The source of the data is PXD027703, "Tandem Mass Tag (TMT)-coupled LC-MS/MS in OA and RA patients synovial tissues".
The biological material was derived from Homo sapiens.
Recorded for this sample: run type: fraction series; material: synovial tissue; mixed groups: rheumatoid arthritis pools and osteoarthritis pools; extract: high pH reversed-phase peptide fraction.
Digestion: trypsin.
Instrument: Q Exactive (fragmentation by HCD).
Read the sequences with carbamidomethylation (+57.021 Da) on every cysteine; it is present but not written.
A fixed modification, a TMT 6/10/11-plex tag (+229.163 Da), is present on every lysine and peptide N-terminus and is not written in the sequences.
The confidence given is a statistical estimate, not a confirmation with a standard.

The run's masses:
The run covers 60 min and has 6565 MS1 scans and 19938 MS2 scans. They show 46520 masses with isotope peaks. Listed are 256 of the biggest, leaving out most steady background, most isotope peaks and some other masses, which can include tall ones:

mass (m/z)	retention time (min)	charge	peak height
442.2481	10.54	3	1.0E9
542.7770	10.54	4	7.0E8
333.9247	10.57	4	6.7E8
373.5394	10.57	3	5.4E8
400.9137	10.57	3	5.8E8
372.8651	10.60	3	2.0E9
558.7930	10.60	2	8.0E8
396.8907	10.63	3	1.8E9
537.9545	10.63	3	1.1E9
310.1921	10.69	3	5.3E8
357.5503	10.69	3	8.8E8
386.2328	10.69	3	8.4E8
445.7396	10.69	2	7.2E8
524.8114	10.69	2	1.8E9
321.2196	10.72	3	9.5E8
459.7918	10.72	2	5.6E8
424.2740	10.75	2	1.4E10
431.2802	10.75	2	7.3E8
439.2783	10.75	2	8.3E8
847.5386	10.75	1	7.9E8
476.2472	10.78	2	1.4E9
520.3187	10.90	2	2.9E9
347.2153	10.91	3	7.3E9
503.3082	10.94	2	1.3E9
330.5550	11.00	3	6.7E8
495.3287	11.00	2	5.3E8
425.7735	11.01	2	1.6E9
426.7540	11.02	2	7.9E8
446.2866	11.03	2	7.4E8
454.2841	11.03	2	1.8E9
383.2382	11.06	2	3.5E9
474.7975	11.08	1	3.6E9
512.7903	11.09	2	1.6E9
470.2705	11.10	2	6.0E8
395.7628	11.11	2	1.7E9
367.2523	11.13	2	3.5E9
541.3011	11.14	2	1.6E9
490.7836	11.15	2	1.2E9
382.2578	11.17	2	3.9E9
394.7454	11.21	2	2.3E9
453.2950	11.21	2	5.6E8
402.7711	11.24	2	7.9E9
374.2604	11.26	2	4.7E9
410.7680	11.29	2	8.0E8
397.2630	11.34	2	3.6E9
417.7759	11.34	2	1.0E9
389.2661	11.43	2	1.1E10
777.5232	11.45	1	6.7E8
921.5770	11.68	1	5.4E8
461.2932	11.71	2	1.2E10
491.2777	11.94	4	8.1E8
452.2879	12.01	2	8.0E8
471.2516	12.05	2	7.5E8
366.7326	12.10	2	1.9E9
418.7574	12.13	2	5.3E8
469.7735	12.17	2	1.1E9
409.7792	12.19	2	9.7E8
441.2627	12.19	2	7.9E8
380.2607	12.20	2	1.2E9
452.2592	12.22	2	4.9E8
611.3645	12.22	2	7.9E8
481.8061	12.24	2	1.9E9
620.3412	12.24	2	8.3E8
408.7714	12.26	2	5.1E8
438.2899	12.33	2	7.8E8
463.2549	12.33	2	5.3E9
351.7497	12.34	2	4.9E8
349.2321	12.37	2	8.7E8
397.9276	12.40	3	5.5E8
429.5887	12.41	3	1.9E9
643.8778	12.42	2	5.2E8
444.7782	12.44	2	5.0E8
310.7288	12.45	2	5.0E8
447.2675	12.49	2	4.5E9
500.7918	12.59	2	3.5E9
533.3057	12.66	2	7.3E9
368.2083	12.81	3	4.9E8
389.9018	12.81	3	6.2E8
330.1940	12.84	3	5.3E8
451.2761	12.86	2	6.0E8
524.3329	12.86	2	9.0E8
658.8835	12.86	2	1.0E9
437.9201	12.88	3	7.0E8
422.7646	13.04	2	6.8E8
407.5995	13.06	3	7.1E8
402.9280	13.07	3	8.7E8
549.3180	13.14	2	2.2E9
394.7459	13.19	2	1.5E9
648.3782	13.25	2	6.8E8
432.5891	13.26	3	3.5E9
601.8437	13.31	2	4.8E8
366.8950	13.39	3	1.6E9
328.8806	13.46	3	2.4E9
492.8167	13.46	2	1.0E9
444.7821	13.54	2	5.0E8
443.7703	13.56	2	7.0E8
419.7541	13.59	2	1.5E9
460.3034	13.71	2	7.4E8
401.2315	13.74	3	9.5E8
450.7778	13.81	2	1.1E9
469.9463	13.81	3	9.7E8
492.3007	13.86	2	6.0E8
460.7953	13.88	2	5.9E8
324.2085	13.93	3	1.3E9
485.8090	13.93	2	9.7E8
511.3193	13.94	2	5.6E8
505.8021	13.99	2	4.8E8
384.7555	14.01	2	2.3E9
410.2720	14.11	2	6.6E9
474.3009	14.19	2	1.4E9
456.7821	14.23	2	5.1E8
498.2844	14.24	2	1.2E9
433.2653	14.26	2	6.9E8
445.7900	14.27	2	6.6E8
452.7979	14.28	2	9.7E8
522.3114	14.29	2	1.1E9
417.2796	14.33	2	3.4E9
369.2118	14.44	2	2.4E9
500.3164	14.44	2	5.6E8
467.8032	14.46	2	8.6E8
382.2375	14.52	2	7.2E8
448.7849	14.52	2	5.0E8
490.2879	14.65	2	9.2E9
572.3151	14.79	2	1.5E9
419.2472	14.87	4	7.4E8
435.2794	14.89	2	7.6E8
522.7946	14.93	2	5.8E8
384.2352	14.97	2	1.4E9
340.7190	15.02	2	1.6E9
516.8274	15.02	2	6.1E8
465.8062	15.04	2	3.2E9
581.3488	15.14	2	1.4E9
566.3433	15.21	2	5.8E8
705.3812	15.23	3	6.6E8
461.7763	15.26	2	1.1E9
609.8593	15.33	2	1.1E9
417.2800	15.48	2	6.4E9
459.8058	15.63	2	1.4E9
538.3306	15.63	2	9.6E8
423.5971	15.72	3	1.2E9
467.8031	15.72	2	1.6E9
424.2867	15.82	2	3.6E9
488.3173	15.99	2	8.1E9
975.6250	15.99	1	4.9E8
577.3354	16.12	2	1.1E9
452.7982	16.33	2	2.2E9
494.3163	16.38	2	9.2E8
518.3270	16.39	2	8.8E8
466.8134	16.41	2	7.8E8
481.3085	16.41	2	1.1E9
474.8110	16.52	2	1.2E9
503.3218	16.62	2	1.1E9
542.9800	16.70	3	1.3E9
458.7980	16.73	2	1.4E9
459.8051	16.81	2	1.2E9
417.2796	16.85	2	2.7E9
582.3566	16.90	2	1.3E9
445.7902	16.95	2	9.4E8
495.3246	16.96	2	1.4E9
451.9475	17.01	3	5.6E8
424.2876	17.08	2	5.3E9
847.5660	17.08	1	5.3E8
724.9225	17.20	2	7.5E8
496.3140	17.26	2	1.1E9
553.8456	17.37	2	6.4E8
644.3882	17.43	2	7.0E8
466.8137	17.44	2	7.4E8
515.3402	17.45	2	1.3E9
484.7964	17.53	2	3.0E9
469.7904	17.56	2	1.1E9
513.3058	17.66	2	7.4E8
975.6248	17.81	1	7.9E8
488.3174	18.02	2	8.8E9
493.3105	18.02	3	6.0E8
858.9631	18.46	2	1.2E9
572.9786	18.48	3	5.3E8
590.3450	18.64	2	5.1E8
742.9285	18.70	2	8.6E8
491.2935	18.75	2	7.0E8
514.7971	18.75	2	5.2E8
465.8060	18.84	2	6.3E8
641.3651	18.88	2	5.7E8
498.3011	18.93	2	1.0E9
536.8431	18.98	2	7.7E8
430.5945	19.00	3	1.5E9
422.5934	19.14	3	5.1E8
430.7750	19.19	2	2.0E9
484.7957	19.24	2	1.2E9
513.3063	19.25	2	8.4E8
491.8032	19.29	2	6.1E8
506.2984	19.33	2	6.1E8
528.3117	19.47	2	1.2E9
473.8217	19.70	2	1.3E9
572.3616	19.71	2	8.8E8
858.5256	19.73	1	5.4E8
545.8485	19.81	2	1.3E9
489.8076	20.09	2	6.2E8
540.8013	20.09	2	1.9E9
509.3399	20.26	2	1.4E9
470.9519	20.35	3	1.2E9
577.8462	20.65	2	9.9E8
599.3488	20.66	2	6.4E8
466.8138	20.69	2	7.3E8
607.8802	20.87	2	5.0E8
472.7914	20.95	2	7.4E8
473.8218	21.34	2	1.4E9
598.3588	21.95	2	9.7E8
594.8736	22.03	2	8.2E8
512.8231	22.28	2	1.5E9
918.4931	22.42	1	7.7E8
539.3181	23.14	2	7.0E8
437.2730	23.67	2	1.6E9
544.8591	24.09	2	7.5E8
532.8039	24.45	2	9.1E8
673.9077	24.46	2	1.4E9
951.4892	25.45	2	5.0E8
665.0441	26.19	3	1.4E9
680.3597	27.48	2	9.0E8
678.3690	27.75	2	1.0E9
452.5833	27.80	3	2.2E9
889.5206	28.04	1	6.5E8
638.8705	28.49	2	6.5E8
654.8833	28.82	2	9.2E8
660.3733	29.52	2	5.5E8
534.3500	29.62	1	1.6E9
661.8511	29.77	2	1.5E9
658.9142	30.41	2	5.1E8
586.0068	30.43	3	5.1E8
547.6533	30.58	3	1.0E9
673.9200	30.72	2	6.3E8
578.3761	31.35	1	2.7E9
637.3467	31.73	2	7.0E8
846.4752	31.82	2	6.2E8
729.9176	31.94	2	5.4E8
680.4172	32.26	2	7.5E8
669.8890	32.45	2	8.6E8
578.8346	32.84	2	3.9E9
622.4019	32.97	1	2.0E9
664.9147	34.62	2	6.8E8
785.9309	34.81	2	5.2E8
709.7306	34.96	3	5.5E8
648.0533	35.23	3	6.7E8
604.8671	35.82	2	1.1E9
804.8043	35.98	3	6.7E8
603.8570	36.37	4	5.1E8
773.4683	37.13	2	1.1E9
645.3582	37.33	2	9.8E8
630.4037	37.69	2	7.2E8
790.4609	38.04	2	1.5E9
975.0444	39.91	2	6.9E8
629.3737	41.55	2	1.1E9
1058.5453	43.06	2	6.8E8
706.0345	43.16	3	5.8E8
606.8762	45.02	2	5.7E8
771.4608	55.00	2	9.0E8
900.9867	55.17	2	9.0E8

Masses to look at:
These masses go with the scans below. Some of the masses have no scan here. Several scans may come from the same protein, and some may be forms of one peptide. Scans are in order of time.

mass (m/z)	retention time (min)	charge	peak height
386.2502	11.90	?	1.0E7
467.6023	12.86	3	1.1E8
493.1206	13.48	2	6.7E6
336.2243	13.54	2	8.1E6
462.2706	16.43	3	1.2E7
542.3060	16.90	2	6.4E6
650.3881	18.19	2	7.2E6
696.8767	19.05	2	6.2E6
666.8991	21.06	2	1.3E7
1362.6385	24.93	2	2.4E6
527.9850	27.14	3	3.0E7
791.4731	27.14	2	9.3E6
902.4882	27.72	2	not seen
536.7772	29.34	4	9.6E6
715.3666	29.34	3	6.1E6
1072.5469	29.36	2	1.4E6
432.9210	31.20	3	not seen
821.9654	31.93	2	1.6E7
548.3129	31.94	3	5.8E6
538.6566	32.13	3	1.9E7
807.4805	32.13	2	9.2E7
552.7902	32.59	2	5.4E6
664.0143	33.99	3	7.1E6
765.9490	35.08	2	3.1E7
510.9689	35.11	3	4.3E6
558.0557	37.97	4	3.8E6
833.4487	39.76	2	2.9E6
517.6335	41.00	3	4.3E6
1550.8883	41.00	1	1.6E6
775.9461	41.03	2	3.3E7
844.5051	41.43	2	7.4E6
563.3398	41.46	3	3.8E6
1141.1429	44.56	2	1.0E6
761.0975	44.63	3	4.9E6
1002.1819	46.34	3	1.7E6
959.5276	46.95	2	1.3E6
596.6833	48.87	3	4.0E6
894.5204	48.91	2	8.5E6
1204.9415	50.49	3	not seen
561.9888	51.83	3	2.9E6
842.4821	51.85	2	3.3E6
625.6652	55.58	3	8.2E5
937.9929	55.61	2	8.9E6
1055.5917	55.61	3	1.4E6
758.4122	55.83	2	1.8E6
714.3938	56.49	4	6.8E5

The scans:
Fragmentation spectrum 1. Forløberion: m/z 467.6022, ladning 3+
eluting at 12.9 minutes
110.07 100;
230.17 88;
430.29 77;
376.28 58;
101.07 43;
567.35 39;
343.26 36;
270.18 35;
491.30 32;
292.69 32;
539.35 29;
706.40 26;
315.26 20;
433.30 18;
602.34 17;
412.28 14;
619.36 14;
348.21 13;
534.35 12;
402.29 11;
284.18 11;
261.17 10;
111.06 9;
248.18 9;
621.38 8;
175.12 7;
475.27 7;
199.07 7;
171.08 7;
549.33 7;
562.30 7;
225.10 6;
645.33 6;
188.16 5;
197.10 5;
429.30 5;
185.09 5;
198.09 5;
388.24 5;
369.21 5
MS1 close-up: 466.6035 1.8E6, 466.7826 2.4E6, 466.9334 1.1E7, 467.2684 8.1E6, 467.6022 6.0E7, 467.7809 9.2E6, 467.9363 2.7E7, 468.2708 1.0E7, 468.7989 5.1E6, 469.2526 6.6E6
Marked peaks: 376.28 is y1, 491.30 is y2, 619.36 is y3, 706.40 is y4, 343.26 is b1, 430.29 is b2, 567.35 is b3, 284.18 is b3^2, 348.21 is b4^2, 602.34 is y3-NH3, 412.28 is b2-H2O, 549.33 is b3-H2O, 315.26 is a1, 402.29 is a2, 539.35 is a3, 197.10 is internal SH-CO, 225.10 is internal SH, 101.07 is imm(Q), 110.07 is imm(H), 230.17 is whole tag
Proposed peptide: ISHQSQDK
Probability correct: 0.99
Not ruled out: none

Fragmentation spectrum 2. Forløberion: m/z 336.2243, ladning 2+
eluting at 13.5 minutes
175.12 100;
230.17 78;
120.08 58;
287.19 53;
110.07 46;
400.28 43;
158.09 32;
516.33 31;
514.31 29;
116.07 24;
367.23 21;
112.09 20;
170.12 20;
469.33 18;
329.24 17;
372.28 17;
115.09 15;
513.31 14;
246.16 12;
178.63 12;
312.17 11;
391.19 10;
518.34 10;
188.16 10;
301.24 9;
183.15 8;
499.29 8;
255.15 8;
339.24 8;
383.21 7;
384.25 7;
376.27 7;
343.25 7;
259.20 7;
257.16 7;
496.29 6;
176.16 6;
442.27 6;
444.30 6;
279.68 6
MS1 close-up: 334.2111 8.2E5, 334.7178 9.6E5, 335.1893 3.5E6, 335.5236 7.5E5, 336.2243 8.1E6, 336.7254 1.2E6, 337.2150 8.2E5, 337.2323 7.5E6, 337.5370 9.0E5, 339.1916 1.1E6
Marked peaks: nothing assigned
Proposed peptide: no confident match

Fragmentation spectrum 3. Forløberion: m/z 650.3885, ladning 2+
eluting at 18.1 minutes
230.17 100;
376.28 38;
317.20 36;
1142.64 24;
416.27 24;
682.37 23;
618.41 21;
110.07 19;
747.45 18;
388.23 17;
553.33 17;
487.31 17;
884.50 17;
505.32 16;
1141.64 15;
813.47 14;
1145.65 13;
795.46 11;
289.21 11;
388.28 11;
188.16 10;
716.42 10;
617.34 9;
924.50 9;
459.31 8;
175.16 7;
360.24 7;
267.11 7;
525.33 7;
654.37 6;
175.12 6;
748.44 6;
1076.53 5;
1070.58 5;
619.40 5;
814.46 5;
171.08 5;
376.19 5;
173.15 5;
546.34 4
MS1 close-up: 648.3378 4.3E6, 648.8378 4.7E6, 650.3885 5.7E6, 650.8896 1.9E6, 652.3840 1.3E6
Marked peaks: 376.28 is y1, 505.32 is y2, 618.41 is y3, 747.45 is y4, 884.50 is y5, 317.20 is b1, 416.27 is b2, 553.33 is b3, 682.37 is b4, 795.46 is b5, 924.50 is b6, 487.31 is y2-H2O, 289.21 is a1, 388.28 is a2, 525.33 is a3, 654.37 is a4, 267.11 is internal HE, 110.07 is imm(H), 230.17 is whole tag
Proposed peptide: SVHELEK
Probability correct: 0.99
Not ruled out: none

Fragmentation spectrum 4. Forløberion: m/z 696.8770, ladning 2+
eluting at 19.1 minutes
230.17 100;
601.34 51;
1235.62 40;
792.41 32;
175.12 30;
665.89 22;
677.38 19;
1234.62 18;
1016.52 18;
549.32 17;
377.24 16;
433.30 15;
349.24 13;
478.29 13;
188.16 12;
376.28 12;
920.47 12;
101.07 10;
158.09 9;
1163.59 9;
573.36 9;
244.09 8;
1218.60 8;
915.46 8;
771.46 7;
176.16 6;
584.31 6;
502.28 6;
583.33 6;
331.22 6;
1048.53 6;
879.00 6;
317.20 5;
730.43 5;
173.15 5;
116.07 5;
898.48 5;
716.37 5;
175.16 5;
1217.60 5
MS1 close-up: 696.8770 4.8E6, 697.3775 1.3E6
Marked peaks: 175.12 is y1, 601.34 is y5, 716.37 is y6, 915.46 is y8, 1016.52 is y9, 377.24 is b1, 478.29 is b2, 549.32 is b3, 677.38 is b4, 792.41 is b5, 920.47 is b6, 1048.53 is b7, 158.09 is y1-NH3, 584.31 is y5-NH3, 349.24 is a1, 244.09 is internal QD, 101.07 is imm(Q), 230.17 is whole tag
Proposed peptide: FTAQDQQAVR
Probability correct: 0.99
Not ruled out: none

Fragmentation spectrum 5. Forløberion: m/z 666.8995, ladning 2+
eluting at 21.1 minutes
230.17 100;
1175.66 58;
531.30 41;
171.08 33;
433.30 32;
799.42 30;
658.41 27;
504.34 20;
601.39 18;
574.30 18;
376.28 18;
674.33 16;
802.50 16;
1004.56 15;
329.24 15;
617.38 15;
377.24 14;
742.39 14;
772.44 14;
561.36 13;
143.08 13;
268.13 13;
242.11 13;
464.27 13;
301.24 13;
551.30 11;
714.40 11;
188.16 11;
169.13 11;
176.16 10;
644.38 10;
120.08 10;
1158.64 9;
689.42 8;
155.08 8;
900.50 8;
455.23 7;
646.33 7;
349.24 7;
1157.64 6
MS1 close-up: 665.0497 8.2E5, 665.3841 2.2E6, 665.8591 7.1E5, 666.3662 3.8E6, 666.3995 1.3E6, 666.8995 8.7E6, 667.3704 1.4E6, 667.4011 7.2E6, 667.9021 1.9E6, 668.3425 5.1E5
Marked peaks: 376.28 is y1, 433.30 is y2, 561.36 is y3, 689.42 is y4, 802.50 is y5, 1004.56 is y7, 329.24 is b1, 531.30 is b3, 644.38 is b4, 772.44 is b5, 900.50 is b6, 301.24 is a1, 230.17 is whole tag
Proposed peptide: VSDLQQGK
Probability correct: 0.99
Not ruled out: none

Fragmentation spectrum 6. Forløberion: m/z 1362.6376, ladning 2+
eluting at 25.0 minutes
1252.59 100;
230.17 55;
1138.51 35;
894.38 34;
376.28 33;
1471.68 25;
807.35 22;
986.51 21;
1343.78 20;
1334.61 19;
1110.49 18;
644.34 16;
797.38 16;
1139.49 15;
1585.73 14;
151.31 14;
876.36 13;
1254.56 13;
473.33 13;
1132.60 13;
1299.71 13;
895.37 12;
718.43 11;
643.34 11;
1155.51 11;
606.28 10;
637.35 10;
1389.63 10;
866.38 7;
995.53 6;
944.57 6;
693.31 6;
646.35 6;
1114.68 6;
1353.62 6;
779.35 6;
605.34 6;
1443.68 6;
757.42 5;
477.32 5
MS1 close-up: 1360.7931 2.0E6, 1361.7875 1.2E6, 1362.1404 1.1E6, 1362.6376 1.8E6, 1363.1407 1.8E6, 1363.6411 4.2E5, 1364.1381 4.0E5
Marked peaks: 376.28 is y1, 477.32 is y2, 637.35 is y3, 797.38 is y4, 1155.51 is y8, 1252.59 is y9, 1389.63 is y10, 606.28 is b3, 693.31 is b4, 807.35 is b5, 894.38 is b6, 1138.51 is b8, 1334.61 is b10, 1471.68 is b11, 876.36 is b6-H2O, 779.35 is a5, 866.38 is a6, 1443.68 is a11, 1353.62 is precursor-NH3^2, 230.17 is whole tag
Proposed peptide: SCESNSPFPVHPGTAECCTK selected as M+1
Probability correct: 0.99
Not ruled out: none

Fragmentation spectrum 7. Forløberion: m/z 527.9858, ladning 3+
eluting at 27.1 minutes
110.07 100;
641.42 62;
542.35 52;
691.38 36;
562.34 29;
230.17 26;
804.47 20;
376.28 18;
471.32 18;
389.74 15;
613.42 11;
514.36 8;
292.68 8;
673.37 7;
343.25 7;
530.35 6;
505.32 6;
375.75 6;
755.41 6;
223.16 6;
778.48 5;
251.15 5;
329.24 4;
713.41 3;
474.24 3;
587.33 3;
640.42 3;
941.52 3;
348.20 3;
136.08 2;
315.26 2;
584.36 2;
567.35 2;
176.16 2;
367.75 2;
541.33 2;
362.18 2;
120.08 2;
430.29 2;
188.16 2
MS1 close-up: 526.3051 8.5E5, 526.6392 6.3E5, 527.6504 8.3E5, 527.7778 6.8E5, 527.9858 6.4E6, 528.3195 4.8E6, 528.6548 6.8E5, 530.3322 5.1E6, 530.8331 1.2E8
Marked peaks: 376.28 is y1, 505.32 is y2, 562.34 is y3, 691.38 is y4, 804.47 is y5, 343.25 is b1, 471.32 is b2, 542.35 is b3, 641.42 is b4, 778.48 is b5, 389.74 is b5^2, 673.37 is y4-H2O, 315.26 is a1, 514.36 is a3, 613.42 is a4, 223.16 is internal HL-CO, 251.15 is internal HL, 110.07 is imm(H), 230.17 is whole tag
Proposed peptide: LQAVHLEGEK
Probability correct: 0.99
Not ruled out: none

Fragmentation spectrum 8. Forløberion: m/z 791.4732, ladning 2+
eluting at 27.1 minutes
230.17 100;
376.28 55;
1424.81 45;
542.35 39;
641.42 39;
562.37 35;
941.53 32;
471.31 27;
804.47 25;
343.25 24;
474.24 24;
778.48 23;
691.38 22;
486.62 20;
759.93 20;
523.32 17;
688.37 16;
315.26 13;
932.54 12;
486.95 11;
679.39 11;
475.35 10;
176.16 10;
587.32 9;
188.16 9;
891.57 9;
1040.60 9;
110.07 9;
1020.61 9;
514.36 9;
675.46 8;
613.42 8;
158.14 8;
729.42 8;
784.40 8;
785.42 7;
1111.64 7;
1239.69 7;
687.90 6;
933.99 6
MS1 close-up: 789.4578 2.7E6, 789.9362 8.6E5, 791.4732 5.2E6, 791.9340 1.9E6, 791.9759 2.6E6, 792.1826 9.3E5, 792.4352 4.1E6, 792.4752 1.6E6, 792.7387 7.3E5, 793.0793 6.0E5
Same neutral mass as scan 7, in a different charge state and at about the same time. Recurring here: that scan's b1, b2, b3, b4, b5, y1, y4 and y5.
Marked peaks: 376.28 is y1, 691.38 is y4, 804.47 is y5, 941.53 is y6, 1040.60 is y7, 1111.64 is y8, 1239.69 is y9, 343.25 is b1, 471.31 is b2, 542.35 is b3, 641.42 is b4, 778.48 is b5, 891.57 is b6, 1020.61 is b7, 315.26 is a1, 613.42 is a4, 110.07 is imm(H), 230.17 is whole tag
Proposed peptide: LQAVHLEGEK
Probability correct: 0.99
Not ruled out: none

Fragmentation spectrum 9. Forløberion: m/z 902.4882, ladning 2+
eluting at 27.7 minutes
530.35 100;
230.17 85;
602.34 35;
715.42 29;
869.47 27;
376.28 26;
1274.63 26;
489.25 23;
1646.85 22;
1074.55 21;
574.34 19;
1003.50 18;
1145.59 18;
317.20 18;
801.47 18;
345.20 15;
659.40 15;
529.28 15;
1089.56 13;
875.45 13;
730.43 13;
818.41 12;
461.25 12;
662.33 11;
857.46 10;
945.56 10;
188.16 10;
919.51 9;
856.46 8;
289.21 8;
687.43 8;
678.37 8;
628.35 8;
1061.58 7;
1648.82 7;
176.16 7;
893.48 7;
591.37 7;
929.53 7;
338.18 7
Marked peaks: 376.28 is y1, 530.35 is y3, 659.40 is y4, 730.43 is y5, 801.47 is y6, 929.53 is y7, 1089.56 is y8, 345.20 is b1, 489.25 is b3, 602.34 is b4, 715.42 is b5, 875.45 is b6, 1003.50 is b7, 1074.55 is b8, 1145.59 is b9, 1274.63 is b10, 317.20 is a1, 461.25 is a3, 574.34 is a4, 687.43 is a5, 893.48 is precursor-H2O^2, 230.17 is whole tag
Proposed peptide: DGSLICQAAEPGK
Probability correct: 0.99
Not ruled out: none

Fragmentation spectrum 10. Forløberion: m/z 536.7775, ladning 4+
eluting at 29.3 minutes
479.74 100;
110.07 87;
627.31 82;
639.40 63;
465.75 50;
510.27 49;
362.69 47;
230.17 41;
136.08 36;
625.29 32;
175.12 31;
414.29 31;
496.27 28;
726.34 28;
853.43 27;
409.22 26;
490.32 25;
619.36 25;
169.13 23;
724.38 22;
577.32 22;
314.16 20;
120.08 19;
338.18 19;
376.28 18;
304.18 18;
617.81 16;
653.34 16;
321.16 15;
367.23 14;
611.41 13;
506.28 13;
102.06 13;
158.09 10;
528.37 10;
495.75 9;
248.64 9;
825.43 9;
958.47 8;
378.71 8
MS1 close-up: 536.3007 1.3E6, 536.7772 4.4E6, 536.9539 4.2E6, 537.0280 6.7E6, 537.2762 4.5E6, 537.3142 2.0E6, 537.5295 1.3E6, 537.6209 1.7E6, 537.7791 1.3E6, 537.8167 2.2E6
Marked peaks: 175.12 is y1, 338.18 is y2, 409.22 is y3, 510.27 is y4, 625.29 is y5, 726.34 is y6, 367.23 is b1, 496.27 is b2, 248.64 is b2^2, 627.31 is b3, 314.16 is b3^2, 362.69 is b4^2, 958.47 is b6, 479.74 is b6^2, 617.81 is b8^2, 653.34 is b9^2, 158.09 is y1-NH3, 321.16 is y2-NH3, 102.06 is imm(E), 110.07 is imm(H), 136.08 is imm(Y), 230.17 is whole tag
Proposed peptide: HEMPPHIYAITDTAYR
Probability correct: 0.99
Not ruled out: none

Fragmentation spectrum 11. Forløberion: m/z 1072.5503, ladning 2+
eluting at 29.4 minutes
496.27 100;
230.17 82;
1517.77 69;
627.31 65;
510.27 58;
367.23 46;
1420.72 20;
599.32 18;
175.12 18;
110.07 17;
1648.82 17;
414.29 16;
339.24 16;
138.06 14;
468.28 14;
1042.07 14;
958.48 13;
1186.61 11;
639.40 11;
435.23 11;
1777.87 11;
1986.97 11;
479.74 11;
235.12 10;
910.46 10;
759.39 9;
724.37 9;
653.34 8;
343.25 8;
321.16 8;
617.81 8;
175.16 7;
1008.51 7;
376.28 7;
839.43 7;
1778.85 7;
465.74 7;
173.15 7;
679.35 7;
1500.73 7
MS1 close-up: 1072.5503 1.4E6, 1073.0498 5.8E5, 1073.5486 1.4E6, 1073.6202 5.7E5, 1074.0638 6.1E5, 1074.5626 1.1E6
Same neutral mass as scan 10, in a different charge state and at about the same time. Shared peaks include that scan's b1, b2, b3, b6, b8^2, b9^2, y1 and y4.
Marked peaks: 175.12 is y1, 510.27 is y4, 839.43 is y7, 910.46 is y8, 1186.61 is y10, 1420.72 is y12, 1517.77 is y13, 759.39 is y13^2, 1648.82 is y14, 1777.87 is y15, 367.23 is b1, 496.27 is b2, 627.31 is b3, 724.37 is b4, 958.48 is b6, 617.81 is b8^2, 653.34 is b9^2, 321.16 is y2-NH3, 339.24 is a1, 468.28 is a2, 599.32 is a3, 235.12 is internal PH, 679.35 is internal PPHIYA, 110.07 is imm(H), 230.17 is whole tag
Proposed peptide: HEMPPHIYAITDTAYR
Probability correct: 0.99
Not ruled out: none

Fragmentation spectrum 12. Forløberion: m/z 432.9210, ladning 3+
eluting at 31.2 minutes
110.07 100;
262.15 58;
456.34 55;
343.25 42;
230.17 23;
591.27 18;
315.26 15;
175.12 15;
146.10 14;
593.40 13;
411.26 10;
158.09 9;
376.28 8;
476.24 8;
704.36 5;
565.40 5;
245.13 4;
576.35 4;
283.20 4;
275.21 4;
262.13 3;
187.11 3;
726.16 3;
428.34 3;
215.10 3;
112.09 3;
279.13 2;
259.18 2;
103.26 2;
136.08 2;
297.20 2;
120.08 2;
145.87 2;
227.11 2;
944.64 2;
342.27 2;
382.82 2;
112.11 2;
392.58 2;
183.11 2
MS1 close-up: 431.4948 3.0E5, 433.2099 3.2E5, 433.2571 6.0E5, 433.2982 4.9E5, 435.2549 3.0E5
Marked peaks: 175.12 is y1, 262.15 is y2, 476.24 is y4, 591.27 is y5, 704.36 is y6, 343.25 is b1, 456.34 is b2, 593.40 is b3, 297.20 is b3^2, 411.26 is b5^2, 158.09 is y1-NH3, 245.13 is y2-NH3, 315.26 is a1, 428.34 is a2, 565.40 is a3, 187.11 is internal DV-CO, 215.10 is internal DV, 110.07 is imm(H), 112.09 is imm(R-NH3), 230.17 is whole tag
Proposed peptide: ILHLDVDSR
Probability correct: 0.99
Not ruled out: none

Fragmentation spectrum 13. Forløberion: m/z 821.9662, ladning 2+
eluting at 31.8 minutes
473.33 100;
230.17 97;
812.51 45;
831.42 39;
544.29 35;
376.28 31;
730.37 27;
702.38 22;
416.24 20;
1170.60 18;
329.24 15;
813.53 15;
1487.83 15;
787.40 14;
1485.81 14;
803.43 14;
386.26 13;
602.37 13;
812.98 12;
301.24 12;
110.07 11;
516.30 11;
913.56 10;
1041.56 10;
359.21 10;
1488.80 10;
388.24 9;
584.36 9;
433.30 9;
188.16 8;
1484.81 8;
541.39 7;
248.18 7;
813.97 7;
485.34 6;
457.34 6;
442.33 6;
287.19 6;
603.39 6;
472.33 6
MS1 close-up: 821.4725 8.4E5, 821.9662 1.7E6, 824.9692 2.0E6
Marked peaks: 376.28 is y1, 473.33 is y2, 602.37 is y3, 812.51 is y5, 913.56 is y6, 287.19 is b1, 416.24 is b2, 544.29 is b3, 730.37 is b4, 831.42 is b5, 1041.56 is b7, 1170.60 is b8, 584.36 is y3-H2O, 388.24 is a2, 516.30 is a3, 702.38 is a4, 803.43 is a5, 230.17 is whole tag
Proposed peptide: GEQWTPIEPK
Probability correct: 0.99
Not ruled out: none

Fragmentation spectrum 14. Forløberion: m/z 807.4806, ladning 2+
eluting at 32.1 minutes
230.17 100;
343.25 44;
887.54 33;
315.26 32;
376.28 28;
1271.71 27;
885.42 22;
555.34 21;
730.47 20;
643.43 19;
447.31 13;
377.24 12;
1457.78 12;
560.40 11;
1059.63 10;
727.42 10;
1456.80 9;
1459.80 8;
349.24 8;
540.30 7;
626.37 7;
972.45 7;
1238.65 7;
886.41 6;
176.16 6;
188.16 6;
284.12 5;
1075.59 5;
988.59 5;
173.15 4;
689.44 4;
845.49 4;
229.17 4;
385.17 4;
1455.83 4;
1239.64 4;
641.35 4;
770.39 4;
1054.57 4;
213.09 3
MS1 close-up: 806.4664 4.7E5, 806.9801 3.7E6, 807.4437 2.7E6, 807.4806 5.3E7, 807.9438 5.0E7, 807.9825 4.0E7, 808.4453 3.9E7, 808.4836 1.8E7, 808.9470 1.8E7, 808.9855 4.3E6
Marked peaks: 376.28 is y1, 447.31 is y2, 560.40 is y3, 689.44 is y4, 887.54 is y6, 988.59 is y7, 1059.63 is y8, 1271.71 is y10, 343.25 is b1, 555.34 is b3, 626.37 is b4, 727.42 is b5, 1054.57 is b8, 315.26 is a1, 213.09 is internal PD, 284.12 is internal PDA, 385.17 is internal PDAT, 230.17 is whole tag
Proposed peptide: LPDATPTELAK
Probability correct: 0.99
Not ruled out: none

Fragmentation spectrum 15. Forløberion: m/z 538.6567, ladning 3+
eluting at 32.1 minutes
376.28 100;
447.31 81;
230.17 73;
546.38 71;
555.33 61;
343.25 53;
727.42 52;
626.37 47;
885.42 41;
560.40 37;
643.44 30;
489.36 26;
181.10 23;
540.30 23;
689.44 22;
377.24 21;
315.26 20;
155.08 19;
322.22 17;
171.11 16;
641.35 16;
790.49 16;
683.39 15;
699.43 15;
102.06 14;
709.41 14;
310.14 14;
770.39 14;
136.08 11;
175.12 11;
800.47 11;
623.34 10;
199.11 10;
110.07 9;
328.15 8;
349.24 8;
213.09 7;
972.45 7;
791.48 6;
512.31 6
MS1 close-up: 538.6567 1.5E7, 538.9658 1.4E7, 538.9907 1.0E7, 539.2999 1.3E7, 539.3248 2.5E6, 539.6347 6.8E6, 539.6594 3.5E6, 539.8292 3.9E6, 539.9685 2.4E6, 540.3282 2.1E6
The same neutral mass as scan 14, in a different charge state and at about the same time. Shared peaks include scan 14's b1, b3, b4, b5, y1, y2, y3 and y4.
Marked peaks: 376.28 is y1, 447.31 is y2, 560.40 is y3, 689.44 is y4, 790.49 is y5, 343.25 is b1, 555.33 is b3, 626.37 is b4, 727.42 is b5, 709.41 is b5-H2O, 315.26 is a1, 699.43 is a5, 171.11 is internal TP-CO, 181.10 is internal TP-H2O, 199.11 is internal TP, 213.09 is internal PD, 310.14 is internal PTE-H2O, 328.15 is internal PTE, 102.06 is imm(E), 230.17 is whole tag
Proposed peptide: LPDATPTELAK
Probability correct: 0.99
Not ruled out: none
Likely also present: FYTEDSPGLK (3+, m/z 538.97): 489.36 is y2, 540.30 is b2, 546.38 is y3, 641.35 is b3, 643.44 is y4, 770.39 is b4, 885.42 is b5, 972.45 is b6

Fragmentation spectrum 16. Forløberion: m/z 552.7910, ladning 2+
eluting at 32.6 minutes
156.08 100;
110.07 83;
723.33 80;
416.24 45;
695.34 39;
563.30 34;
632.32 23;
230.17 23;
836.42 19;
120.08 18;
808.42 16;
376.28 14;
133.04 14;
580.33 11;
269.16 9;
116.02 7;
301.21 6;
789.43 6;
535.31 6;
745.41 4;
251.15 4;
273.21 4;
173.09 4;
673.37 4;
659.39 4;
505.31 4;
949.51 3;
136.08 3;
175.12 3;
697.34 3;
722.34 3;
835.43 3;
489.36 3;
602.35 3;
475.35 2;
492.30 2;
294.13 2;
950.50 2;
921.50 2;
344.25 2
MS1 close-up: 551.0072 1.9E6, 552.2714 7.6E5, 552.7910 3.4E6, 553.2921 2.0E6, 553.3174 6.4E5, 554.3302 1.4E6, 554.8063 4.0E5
Marked peaks: 156.08 is y1, 269.16 is y2, 301.21 is b1, 416.24 is b2, 563.30 is b3, 723.33 is b4, 836.42 is b5, 949.51 is b6, 251.15 is y2-H2O, 273.21 is a1, 535.31 is a3, 695.34 is a4, 808.42 is a5, 921.50 is a6, 110.07 is imm(H), 120.08 is imm(F), 133.04 is imm(C(cam)), 230.17 is whole tag
Proposed peptide: ADFCIIH
Probability correct: 0.98
Not ruled out: none

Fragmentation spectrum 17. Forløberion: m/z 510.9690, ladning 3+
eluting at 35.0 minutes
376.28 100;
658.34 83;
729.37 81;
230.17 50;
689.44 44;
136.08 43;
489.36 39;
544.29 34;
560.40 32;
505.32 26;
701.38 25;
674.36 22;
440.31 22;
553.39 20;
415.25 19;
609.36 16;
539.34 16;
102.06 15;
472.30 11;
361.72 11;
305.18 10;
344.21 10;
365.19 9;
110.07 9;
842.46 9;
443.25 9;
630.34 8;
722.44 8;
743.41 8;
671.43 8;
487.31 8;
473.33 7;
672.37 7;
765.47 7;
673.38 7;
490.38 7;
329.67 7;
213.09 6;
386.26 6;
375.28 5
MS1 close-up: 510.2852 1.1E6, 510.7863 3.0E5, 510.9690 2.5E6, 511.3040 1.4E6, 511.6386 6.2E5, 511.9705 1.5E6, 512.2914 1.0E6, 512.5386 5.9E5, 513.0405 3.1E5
Marked peaks: 376.28 is y1, 489.36 is y2, 560.40 is y3, 689.44 is y4, 344.21 is b1, 415.25 is b2, 544.29 is b3, 658.34 is b4, 729.37 is b5, 842.46 is b6, 671.43 is y4-H2O, 630.34 is a4, 701.38 is a5, 102.06 is imm(E), 230.17 is whole tag
Proposed peptide: NAENAIEALK
Probability correct: 0.99
Not ruled out: none

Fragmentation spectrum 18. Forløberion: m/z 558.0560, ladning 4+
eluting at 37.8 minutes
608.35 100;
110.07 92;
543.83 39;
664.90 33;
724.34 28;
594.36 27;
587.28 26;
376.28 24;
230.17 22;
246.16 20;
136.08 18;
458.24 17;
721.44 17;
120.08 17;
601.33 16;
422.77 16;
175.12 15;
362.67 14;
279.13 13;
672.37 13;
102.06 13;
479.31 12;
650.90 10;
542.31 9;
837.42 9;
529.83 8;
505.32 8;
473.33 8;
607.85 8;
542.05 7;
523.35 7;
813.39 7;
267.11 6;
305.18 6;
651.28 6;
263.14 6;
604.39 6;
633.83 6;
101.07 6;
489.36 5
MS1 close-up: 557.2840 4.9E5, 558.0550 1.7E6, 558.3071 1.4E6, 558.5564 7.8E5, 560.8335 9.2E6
Marked peaks: 175.12 is y1, 246.16 is y2, 651.28 is y5, 422.77 is b3^2, 479.31 is b4^2, 543.83 is b5^2, 608.35 is b6^2, 664.90 is b7^2, 721.44 is b8^2, 458.24 is y4-CH4SO, 587.28 is y5-CH4SO, 724.34 is y6-CH4SO, 837.42 is y7-CH4SO, 542.05 is precursor-CH4SO^4, 267.11 is internal HE, 101.07 is imm(Q), 102.06 is imm(E), 110.07 is imm(H), 230.17 is whole tag, 542.31 is precursor-CH4SO^4+i
Proposed peptide: KQELEEILHEM[+15.9949]EAR
Probability correct: 0.99
Not ruled out: none

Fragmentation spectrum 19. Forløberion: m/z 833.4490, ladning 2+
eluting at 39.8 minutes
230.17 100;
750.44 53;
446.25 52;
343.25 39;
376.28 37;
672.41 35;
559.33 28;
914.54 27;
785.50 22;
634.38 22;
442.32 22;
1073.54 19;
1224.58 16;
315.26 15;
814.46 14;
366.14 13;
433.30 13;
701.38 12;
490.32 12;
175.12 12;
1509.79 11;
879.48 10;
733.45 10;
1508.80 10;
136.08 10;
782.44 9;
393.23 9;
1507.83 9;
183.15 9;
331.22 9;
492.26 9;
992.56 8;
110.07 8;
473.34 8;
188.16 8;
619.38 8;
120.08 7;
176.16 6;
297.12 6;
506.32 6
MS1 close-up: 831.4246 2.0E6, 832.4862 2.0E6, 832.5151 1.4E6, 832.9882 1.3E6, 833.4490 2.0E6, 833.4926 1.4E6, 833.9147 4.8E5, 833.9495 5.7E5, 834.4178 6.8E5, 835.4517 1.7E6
Marked peaks: 376.28 is y1, 433.30 is y2, 619.38 is y3, 782.44 is y4, 1224.58 is y8, 343.25 is b1, 442.32 is b2, 315.26 is a1, 136.08 is imm(Y), 230.17 is whole tag
Proposed peptide: LVPDDDYWGK
Probability correct: 0.99
Not ruled out: none

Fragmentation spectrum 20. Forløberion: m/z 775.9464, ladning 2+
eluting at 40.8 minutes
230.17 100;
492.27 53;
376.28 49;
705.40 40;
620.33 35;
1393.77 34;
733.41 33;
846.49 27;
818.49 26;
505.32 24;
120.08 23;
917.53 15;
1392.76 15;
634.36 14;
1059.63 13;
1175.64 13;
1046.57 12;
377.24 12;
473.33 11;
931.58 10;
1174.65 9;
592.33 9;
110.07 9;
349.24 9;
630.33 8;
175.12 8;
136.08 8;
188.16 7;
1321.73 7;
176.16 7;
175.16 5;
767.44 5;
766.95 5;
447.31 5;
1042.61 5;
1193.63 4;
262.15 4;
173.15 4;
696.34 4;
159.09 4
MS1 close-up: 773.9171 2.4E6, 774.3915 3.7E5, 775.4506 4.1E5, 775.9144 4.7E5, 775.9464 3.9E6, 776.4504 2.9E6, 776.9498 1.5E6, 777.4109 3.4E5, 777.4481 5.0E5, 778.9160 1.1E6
Marked peaks: 376.28 is y1, 505.32 is y2, 634.36 is y3, 705.40 is y4, 818.49 is y5, 1059.63 is y7, 1174.65 is y8, 377.24 is b1, 492.27 is b2, 620.33 is b3, 733.41 is b4, 846.49 is b5, 917.53 is b6, 1046.57 is b7, 1042.61 is y7-NH3, 349.24 is a1, 592.33 is a3, 766.95 is precursor-H2O^2, 767.44 is precursor-NH3^2, 120.08 is imm(F), 230.17 is whole tag
Proposed peptide: FDQLLAEEK
Probability correct: 0.99
Not ruled out: none

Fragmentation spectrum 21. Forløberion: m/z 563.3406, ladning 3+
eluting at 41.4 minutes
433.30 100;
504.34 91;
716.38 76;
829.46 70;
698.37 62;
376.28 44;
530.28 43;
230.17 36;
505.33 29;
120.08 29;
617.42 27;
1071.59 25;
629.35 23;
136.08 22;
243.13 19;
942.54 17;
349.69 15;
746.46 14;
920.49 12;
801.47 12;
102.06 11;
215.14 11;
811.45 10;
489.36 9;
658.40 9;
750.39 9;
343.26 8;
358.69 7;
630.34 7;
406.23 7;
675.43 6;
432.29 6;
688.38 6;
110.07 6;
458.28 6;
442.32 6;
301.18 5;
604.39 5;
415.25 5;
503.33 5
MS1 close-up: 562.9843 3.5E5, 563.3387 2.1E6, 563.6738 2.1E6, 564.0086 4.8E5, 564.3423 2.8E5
Marked peaks: 376.28 is y1, 433.30 is y2, 504.34 is y3, 617.42 is y4, 746.46 is y5, 415.25 is b2, 530.28 is b3, 629.35 is b4, 716.38 is b5, 829.46 is b6, 942.54 is b7, 1071.59 is b8, 698.37 is b5-H2O, 811.45 is b6-H2O, 688.38 is a5, 801.47 is a6, 215.14 is internal LE-CO, 243.13 is internal LE, 102.06 is imm(E), 230.17 is whole tag
Proposed peptide: GQDVSILEIAGK
Probability correct: 0.99
Not ruled out: none

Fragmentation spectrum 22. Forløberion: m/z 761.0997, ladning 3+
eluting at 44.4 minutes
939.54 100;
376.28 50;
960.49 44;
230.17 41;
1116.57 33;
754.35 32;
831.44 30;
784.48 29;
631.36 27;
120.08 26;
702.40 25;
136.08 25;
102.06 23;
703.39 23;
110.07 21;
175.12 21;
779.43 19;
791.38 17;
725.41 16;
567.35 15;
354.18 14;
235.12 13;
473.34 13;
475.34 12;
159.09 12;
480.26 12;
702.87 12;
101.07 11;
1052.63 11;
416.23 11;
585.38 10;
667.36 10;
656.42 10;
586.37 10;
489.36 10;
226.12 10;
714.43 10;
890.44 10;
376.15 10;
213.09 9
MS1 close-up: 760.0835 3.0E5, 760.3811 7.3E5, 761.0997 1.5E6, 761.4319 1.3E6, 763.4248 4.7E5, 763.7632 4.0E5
Marked peaks: 175.12 is y1, 586.37 is y5, 714.43 is y6, 939.54 is y8, 1052.63 is y9, 631.36 is b4, 702.40 is b5, 831.44 is b6, 960.49 is b7, 1116.57 is b9, 354.18 is internal PQQ, 101.07 is imm(Q), 102.06 is imm(E), 230.17 is whole tag
Proposed peptide: QSSVAEEVGLLPQQIQAVR
Probability correct: 0.99
Not ruled out: none

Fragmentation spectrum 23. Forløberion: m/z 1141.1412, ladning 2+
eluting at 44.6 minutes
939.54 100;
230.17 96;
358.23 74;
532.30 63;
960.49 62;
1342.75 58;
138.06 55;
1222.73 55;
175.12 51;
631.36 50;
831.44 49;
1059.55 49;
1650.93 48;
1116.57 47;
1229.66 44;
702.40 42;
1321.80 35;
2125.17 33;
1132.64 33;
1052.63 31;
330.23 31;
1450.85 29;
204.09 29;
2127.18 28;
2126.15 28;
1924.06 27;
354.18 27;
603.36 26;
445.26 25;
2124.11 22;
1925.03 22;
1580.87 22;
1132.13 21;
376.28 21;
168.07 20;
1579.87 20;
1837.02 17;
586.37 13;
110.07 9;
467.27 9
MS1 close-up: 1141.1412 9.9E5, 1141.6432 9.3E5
Same neutral mass as scan 22, at another charge and at about the same time. Shared peaks include scan 22's b5, b6, b7, b9, y1, y5, y8 and y9.
Marked peaks: 175.12 is y1, 586.37 is y5, 939.54 is y8, 1052.63 is y9, 1222.73 is y11, 1321.80 is y12, 1450.85 is y13, 1579.87 is y14, 1650.93 is y15, 1837.02 is y17, 1924.06 is y18, 358.23 is b1, 445.26 is b2, 532.30 is b3, 631.36 is b4, 702.40 is b5, 831.44 is b6, 960.49 is b7, 1059.55 is b8, 1116.57 is b9, 1229.66 is b10, 1342.75 is b11, 603.36 is y11-NH3^2, 330.23 is a1, 1132.13 is precursor-H2O^2, 1132.64 is precursor-NH3^2, 354.18 is internal PQQ, 467.27 is internal LPQQ, 230.17 is whole tag, 1580.87 is y14+i
Proposed peptide: QSSVAEEVGLLPQQIQAVR
Probability correct: 0.99
Not ruled out: none

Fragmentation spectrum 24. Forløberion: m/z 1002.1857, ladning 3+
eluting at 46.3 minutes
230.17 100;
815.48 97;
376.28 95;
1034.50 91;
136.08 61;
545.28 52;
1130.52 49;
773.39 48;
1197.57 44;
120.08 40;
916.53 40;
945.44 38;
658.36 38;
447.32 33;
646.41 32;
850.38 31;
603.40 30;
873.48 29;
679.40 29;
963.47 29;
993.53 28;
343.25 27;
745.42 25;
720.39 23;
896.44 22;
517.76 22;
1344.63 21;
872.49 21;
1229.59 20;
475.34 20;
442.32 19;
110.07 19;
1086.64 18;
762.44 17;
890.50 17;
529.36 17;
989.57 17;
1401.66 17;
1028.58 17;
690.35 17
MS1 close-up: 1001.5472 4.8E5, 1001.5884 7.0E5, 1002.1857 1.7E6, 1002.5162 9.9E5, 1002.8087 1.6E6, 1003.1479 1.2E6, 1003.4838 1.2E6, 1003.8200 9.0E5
Marked peaks: 376.28 is y1, 475.34 is y2, 603.40 is y3, 815.48 is y5, 916.53 is y6, 1086.64 is y8, 690.35 is b4, 850.38 is b5, 963.47 is b6, 1034.50 is b7, 1197.57 is b8, 1344.63 is b9, 1401.66 is b10, 120.08 is imm(F), 136.08 is imm(Y), 230.17 is whole tag
Proposed peptide: TTEECLAYFGVSETTGLTPDQVK
Probability correct: 0.99
Not ruled out: none

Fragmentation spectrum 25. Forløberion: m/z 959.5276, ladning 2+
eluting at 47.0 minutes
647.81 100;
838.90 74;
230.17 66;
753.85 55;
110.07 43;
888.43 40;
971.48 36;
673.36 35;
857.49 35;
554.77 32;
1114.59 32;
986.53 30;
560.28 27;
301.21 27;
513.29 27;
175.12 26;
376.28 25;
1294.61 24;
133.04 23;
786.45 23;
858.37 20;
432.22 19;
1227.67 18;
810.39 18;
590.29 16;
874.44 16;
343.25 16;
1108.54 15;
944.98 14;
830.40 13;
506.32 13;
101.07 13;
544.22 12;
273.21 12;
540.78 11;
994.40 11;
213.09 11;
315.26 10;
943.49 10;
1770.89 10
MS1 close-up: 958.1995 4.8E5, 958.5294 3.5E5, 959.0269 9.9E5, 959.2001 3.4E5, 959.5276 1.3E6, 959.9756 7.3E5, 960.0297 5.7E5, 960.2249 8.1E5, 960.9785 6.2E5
Marked peaks: nothing assigned
Proposed peptide: no peptide assigned

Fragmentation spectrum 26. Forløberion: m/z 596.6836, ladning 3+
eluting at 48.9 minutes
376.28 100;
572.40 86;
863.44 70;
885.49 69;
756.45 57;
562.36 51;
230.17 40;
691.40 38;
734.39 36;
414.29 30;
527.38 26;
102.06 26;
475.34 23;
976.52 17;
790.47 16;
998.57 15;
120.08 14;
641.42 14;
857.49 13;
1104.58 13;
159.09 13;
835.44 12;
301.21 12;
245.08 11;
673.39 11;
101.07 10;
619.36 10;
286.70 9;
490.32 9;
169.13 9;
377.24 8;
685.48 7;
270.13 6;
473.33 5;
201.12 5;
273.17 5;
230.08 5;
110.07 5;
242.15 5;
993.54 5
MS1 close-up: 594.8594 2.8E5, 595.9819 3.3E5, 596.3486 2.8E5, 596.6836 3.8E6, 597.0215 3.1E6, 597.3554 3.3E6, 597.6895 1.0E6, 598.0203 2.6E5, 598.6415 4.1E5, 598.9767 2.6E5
Marked peaks: 376.28 is y1, 562.36 is y2, 691.40 is y3, 790.47 is y4, 301.21 is b1, 414.29 is b2, 527.38 is b3, 641.42 is b4, 756.45 is b5, 885.49 is b6, 998.57 is b7, 273.17 is y2-NH3^2, 673.39 is y3-H2O, 857.49 is a6, 230.08 is internal ND, 245.08 is internal DE, 102.06 is imm(E), 159.09 is imm(W), 230.17 is whole tag
Proposed peptide: ALINDELVEWK
Probability correct: 0.99
Not ruled out: none

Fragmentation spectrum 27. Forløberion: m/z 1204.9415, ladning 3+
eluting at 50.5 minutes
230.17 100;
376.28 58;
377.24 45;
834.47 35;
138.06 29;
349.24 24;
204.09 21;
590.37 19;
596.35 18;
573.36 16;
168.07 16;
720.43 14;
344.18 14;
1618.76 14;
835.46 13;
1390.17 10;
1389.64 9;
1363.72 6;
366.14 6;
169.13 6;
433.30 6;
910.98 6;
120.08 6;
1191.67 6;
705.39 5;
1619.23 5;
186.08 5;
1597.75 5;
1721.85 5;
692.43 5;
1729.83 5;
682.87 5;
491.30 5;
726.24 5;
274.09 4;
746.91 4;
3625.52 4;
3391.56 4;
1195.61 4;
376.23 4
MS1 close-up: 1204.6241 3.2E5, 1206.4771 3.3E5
Marked peaks: 376.28 is y1, 491.30 is y2, 590.37 is y3, 705.39 is y4, 596.35 is y6^2, 1363.72 is y8, 746.91 is y9^2, 377.24 is b1, 573.36 is b3, 720.43 is b4, 834.47 is b5, 1618.76 is b24^2, 349.24 is a1, 692.43 is a4, 120.08 is imm(F), 230.17 is whole tag
Proposed peptide: FPVFNPATEEELCQVEEGDKEDVDK selected as M+1
Probability correct: 0.75
Not ruled out: FPVFNPATEEELCQ[+0.9840]VEEGDKEDVDK, 0.10
The 1 Da shift has two readings: isotope or deamidation.

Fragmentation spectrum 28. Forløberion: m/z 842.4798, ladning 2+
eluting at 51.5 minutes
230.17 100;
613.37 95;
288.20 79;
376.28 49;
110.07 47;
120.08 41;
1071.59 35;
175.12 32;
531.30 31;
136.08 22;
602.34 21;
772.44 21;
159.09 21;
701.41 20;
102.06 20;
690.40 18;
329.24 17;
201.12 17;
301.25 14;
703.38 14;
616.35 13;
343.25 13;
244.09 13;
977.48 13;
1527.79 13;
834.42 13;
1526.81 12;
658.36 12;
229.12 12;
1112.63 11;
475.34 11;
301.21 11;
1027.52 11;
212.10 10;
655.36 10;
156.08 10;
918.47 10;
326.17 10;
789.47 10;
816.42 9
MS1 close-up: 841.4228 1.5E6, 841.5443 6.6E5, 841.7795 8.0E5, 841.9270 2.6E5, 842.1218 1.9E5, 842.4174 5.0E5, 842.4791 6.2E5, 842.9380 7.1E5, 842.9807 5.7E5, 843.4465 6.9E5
Marked peaks: 175.12 is y1, 288.20 is y2, 613.37 is y5, 329.24 is b1, 531.30 is b3, 602.34 is b4, 701.41 is b5, 772.44 is b6, 1071.59 is b9, 301.25 is a1, 326.17 is internal LDP, 230.17 is whole tag
Proposed peptide: VSDAVAALDPLDLR
Probability correct: 0.99
Not ruled out: none

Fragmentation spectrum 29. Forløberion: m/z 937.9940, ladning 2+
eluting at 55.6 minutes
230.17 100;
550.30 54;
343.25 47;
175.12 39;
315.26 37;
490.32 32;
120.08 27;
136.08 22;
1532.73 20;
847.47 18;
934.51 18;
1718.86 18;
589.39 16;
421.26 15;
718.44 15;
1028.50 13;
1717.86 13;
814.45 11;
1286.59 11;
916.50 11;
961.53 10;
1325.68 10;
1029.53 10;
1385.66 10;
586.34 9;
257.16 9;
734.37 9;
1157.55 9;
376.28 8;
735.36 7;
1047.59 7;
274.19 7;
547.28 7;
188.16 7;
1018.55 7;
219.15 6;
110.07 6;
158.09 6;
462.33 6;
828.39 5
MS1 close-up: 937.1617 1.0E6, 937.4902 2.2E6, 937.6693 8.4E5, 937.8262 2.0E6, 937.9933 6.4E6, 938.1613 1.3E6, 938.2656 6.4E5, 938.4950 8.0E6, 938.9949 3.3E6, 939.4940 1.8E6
Marked peaks: 175.12 is y1, 274.19 is y2, 421.26 is y3, 550.30 is y4, 828.39 is y6, 1028.50 is y8, 1157.55 is y9, 1286.59 is y10, 1385.66 is y11, 1532.73 is y12, 343.25 is b1, 490.32 is b2, 589.39 is b3, 718.44 is b4, 847.47 is b5, 934.51 is b6, 1047.59 is b7, 1325.68 is b9, 158.09 is y1-NH3, 257.16 is y2-NH3, 916.50 is b6-H2O, 315.26 is a1, 462.33 is a2, 120.08 is imm(F), 136.08 is imm(Y), 230.17 is whole tag
Proposed peptide: IFVEESIYDEFVR
Probability correct: 0.99
Not ruled out: none

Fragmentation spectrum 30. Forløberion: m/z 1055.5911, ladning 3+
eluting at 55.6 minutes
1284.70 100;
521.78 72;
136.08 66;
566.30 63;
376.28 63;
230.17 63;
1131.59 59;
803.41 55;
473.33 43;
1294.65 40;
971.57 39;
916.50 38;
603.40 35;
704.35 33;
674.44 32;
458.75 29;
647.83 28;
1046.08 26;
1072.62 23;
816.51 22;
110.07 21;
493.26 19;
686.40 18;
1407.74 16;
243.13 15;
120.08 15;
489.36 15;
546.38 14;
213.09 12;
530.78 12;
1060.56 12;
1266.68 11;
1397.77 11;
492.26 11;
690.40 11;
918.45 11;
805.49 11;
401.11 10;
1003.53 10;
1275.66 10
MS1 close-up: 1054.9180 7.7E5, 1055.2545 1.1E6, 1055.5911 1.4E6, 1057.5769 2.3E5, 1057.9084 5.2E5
Marked peaks: 376.28 is y1, 473.33 is y2, 686.40 is b9^2, 110.07 is imm(H), 120.08 is imm(F), 136.08 is imm(Y), 230.17 is whole tag
Proposed peptide: KIEIGDGAELTAEFLYDEVHPK selected as M+3
Probability correct: 0.60
Not ruled out: none

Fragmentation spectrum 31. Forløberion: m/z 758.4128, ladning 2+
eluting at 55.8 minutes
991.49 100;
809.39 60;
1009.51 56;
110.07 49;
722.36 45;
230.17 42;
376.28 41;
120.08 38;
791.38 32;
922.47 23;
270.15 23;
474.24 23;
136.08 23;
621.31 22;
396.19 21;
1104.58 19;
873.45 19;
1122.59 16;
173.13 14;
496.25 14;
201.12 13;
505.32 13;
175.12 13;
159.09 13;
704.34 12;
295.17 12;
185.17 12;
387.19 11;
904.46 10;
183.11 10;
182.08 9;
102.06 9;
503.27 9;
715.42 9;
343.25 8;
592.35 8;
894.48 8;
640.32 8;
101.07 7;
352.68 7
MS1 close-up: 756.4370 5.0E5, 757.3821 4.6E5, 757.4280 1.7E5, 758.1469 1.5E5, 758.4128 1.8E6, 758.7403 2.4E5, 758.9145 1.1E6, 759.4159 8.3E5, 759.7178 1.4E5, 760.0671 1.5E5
Marked peaks: 182.08 is y1, 295.17 is y2, 474.24 is b2, 621.31 is b3, 722.36 is b4, 809.39 is b5, 922.47 is b6, 1009.51 is b7, 1122.59 is b8, 704.34 is b4-H2O, 791.38 is b5-H2O, 904.46 is b6-H2O, 991.49 is b7-H2O, 1104.58 is b8-H2O, 894.48 is a6, 173.13 is internal SL-CO, 183.11 is internal SL-H2O, 201.12 is internal SL, 102.06 is imm(E), 120.08 is imm(F), 136.08 is imm(Y), 230.17 is whole tag
Proposed peptide: EDFTSLSLVLY
Probability correct: 0.99
Not ruled out: none

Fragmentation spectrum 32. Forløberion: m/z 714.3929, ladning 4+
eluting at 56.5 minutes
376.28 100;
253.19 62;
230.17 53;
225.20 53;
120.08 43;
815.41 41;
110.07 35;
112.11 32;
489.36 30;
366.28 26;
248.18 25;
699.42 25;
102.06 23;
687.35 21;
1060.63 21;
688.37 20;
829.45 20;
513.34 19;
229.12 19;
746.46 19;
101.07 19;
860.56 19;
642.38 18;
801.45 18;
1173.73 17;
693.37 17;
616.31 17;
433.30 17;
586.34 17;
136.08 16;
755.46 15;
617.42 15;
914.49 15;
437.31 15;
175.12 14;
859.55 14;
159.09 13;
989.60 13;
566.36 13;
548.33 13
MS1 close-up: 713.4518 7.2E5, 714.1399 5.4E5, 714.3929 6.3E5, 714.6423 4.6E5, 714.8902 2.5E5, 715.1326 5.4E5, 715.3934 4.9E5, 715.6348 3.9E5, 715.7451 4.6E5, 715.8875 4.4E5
Marked peaks: 376.28 is y1, 513.34 is y2, 642.38 is y3, 755.46 is y4, 616.31 is b3, 687.35 is b4, 815.41 is b5, 101.07 is imm(Q), 102.06 is imm(E), 110.07 is imm(H), 230.17 is whole tag
Proposed peptide: EQEAQVEQLLGM[+15.9949]VEGLVLEHK selected as M+1
Probability correct: 0.90
Not ruled out: none

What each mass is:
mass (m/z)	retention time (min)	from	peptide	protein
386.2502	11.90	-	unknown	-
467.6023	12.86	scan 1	ISHQSQDK	PHPT1
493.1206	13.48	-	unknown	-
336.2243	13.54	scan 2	unknown	-
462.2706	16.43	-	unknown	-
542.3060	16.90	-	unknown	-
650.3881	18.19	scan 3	SVHELEK	MYH9
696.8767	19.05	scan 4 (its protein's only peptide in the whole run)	FTAQDQQAVR	GIMAP1 (rests on one peptide)
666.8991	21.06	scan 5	VSDLQQGK	MYOM2
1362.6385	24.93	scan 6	SCESNSPFPVHPGTAECCTK selected as M+1	GC
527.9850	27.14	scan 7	LQAVHLEGEK	MYOM2
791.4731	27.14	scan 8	LQAVHLEGEK	MYOM2
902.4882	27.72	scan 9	DGSLICQAAEPGK	MYOM2
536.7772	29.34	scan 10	HEMPPHIYAITDTAYR	MYH9
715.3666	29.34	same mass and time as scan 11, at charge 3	HEMPPHIYAITDTAYR	MYH9
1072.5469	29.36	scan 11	HEMPPHIYAITDTAYR	MYH9
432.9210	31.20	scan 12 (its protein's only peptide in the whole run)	ILHLDVDSR	ITGA7 (rests on one peptide)
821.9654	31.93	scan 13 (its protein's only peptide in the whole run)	GEQWTPIEPK	CYBA (rests on one peptide)
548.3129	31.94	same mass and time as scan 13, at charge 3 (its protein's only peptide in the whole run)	GEQWTPIEPK	CYBA (rests on one peptide)
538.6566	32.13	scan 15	LPDATPTELAK	GC
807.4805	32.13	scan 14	LPDATPTELAK	GC
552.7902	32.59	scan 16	ADFCIIH	MYH9 (or a close relative)
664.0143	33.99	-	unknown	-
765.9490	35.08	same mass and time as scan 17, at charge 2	NAENAIEALK	ATP2A1 (or a close relative)
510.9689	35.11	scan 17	NAENAIEALK	ATP2A1 (or a close relative)
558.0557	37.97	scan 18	KQELEEILHEM[+15.9949]EAR	MYH11
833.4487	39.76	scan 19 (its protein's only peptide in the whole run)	LVPDDDYWGK	SVIL (rests on one peptide)
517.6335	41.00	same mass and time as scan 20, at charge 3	FDQLLAEEK	MYH9 (or a close relative)
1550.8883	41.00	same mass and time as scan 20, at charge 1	FDQLLAEEK	MYH9 (or a close relative)
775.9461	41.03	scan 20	FDQLLAEEK	MYH9 (or a close relative)
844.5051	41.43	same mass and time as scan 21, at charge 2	GQDVSILEIAGK	MYOM2
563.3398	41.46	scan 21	GQDVSILEIAGK	MYOM2
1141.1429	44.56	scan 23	QSSVAEEVGLLPQQIQAVR	SUN2
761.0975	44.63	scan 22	QSSVAEEVGLLPQQIQAVR	SUN2
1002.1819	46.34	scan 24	TTEECLAYFGVSETTGLTPDQVK	ATP2A1
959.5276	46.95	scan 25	unknown	-
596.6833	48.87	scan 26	ALINDELVEWK	STAT1
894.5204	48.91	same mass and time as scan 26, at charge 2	ALINDELVEWK	STAT1
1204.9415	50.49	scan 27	FPVFNPATEEELCQVEEGDKEDVDK selected as M+1 (uncertain)	ALDH1A1
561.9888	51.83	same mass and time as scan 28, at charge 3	VSDAVAALDPLDLR	MYOM2
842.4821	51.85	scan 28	VSDAVAALDPLDLR	MYOM2
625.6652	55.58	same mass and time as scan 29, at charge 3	IFVEESIYDEFVR	ALDH1A1
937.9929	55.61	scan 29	IFVEESIYDEFVR	ALDH1A1
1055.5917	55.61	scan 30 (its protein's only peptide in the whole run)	KIEIGDGAELTAEFLYDEVHPK selected as M+3 (uncertain)	TWF2, if the peptide is right (rests on one peptide)
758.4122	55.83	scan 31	EDFTSLSLVLY	GC
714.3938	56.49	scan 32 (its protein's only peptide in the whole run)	EQEAQVEQLLGM[+15.9949]VEGLVLEHK selected as M+1	GIMAP1 (rests on one peptide)

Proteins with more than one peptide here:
- Scans 3, 10, 11, 16 and 20: 4 peptides of Myosin-9 (MYH9, P35579). These scans cover residues 144-159, 566-572, 1446-1454 and 1519-1525 of its 1960 residues. 2 of the peptides could also come from a close relative.
- Scans 4 and 32: 2 peptides of GTPase IMAP family member 1 (GIMAP1, Q8WWP7). These scans cover residues 124-133 and 196-216 of its 306 residues.
- Scans 5, 7, 8, 9, 21 and 28: 5 peptides of Myomesin-2 (MYOM2, P54296). These scans cover residues 190-202, 471-484, 486-495, 874-881 and 1207-1218 of its 1465 residues.
- Scans 6, 14, 15 and 31: 3 peptides of Vitamin D-binding protein (GC, P02774). These scans cover residues 38-48, 95-114 and 430-440 of its 474 residues.
- Scans 17 and 24: 2 peptides of Sarcoplasmic/endoplasmic reticulum calcium ATPase 1 (ATP2A1, O14983). These scans cover residues 8-30 and 111-120 of its 1001 residues. 1 of the peptides could also come from a close relative.
- Scans 27 and 29: 2 peptides of Aldehyde dehydrogenase 1A1 (ALDH1A1, P00352). These scans cover residues 38-62 and 309-321 of its 501 residues.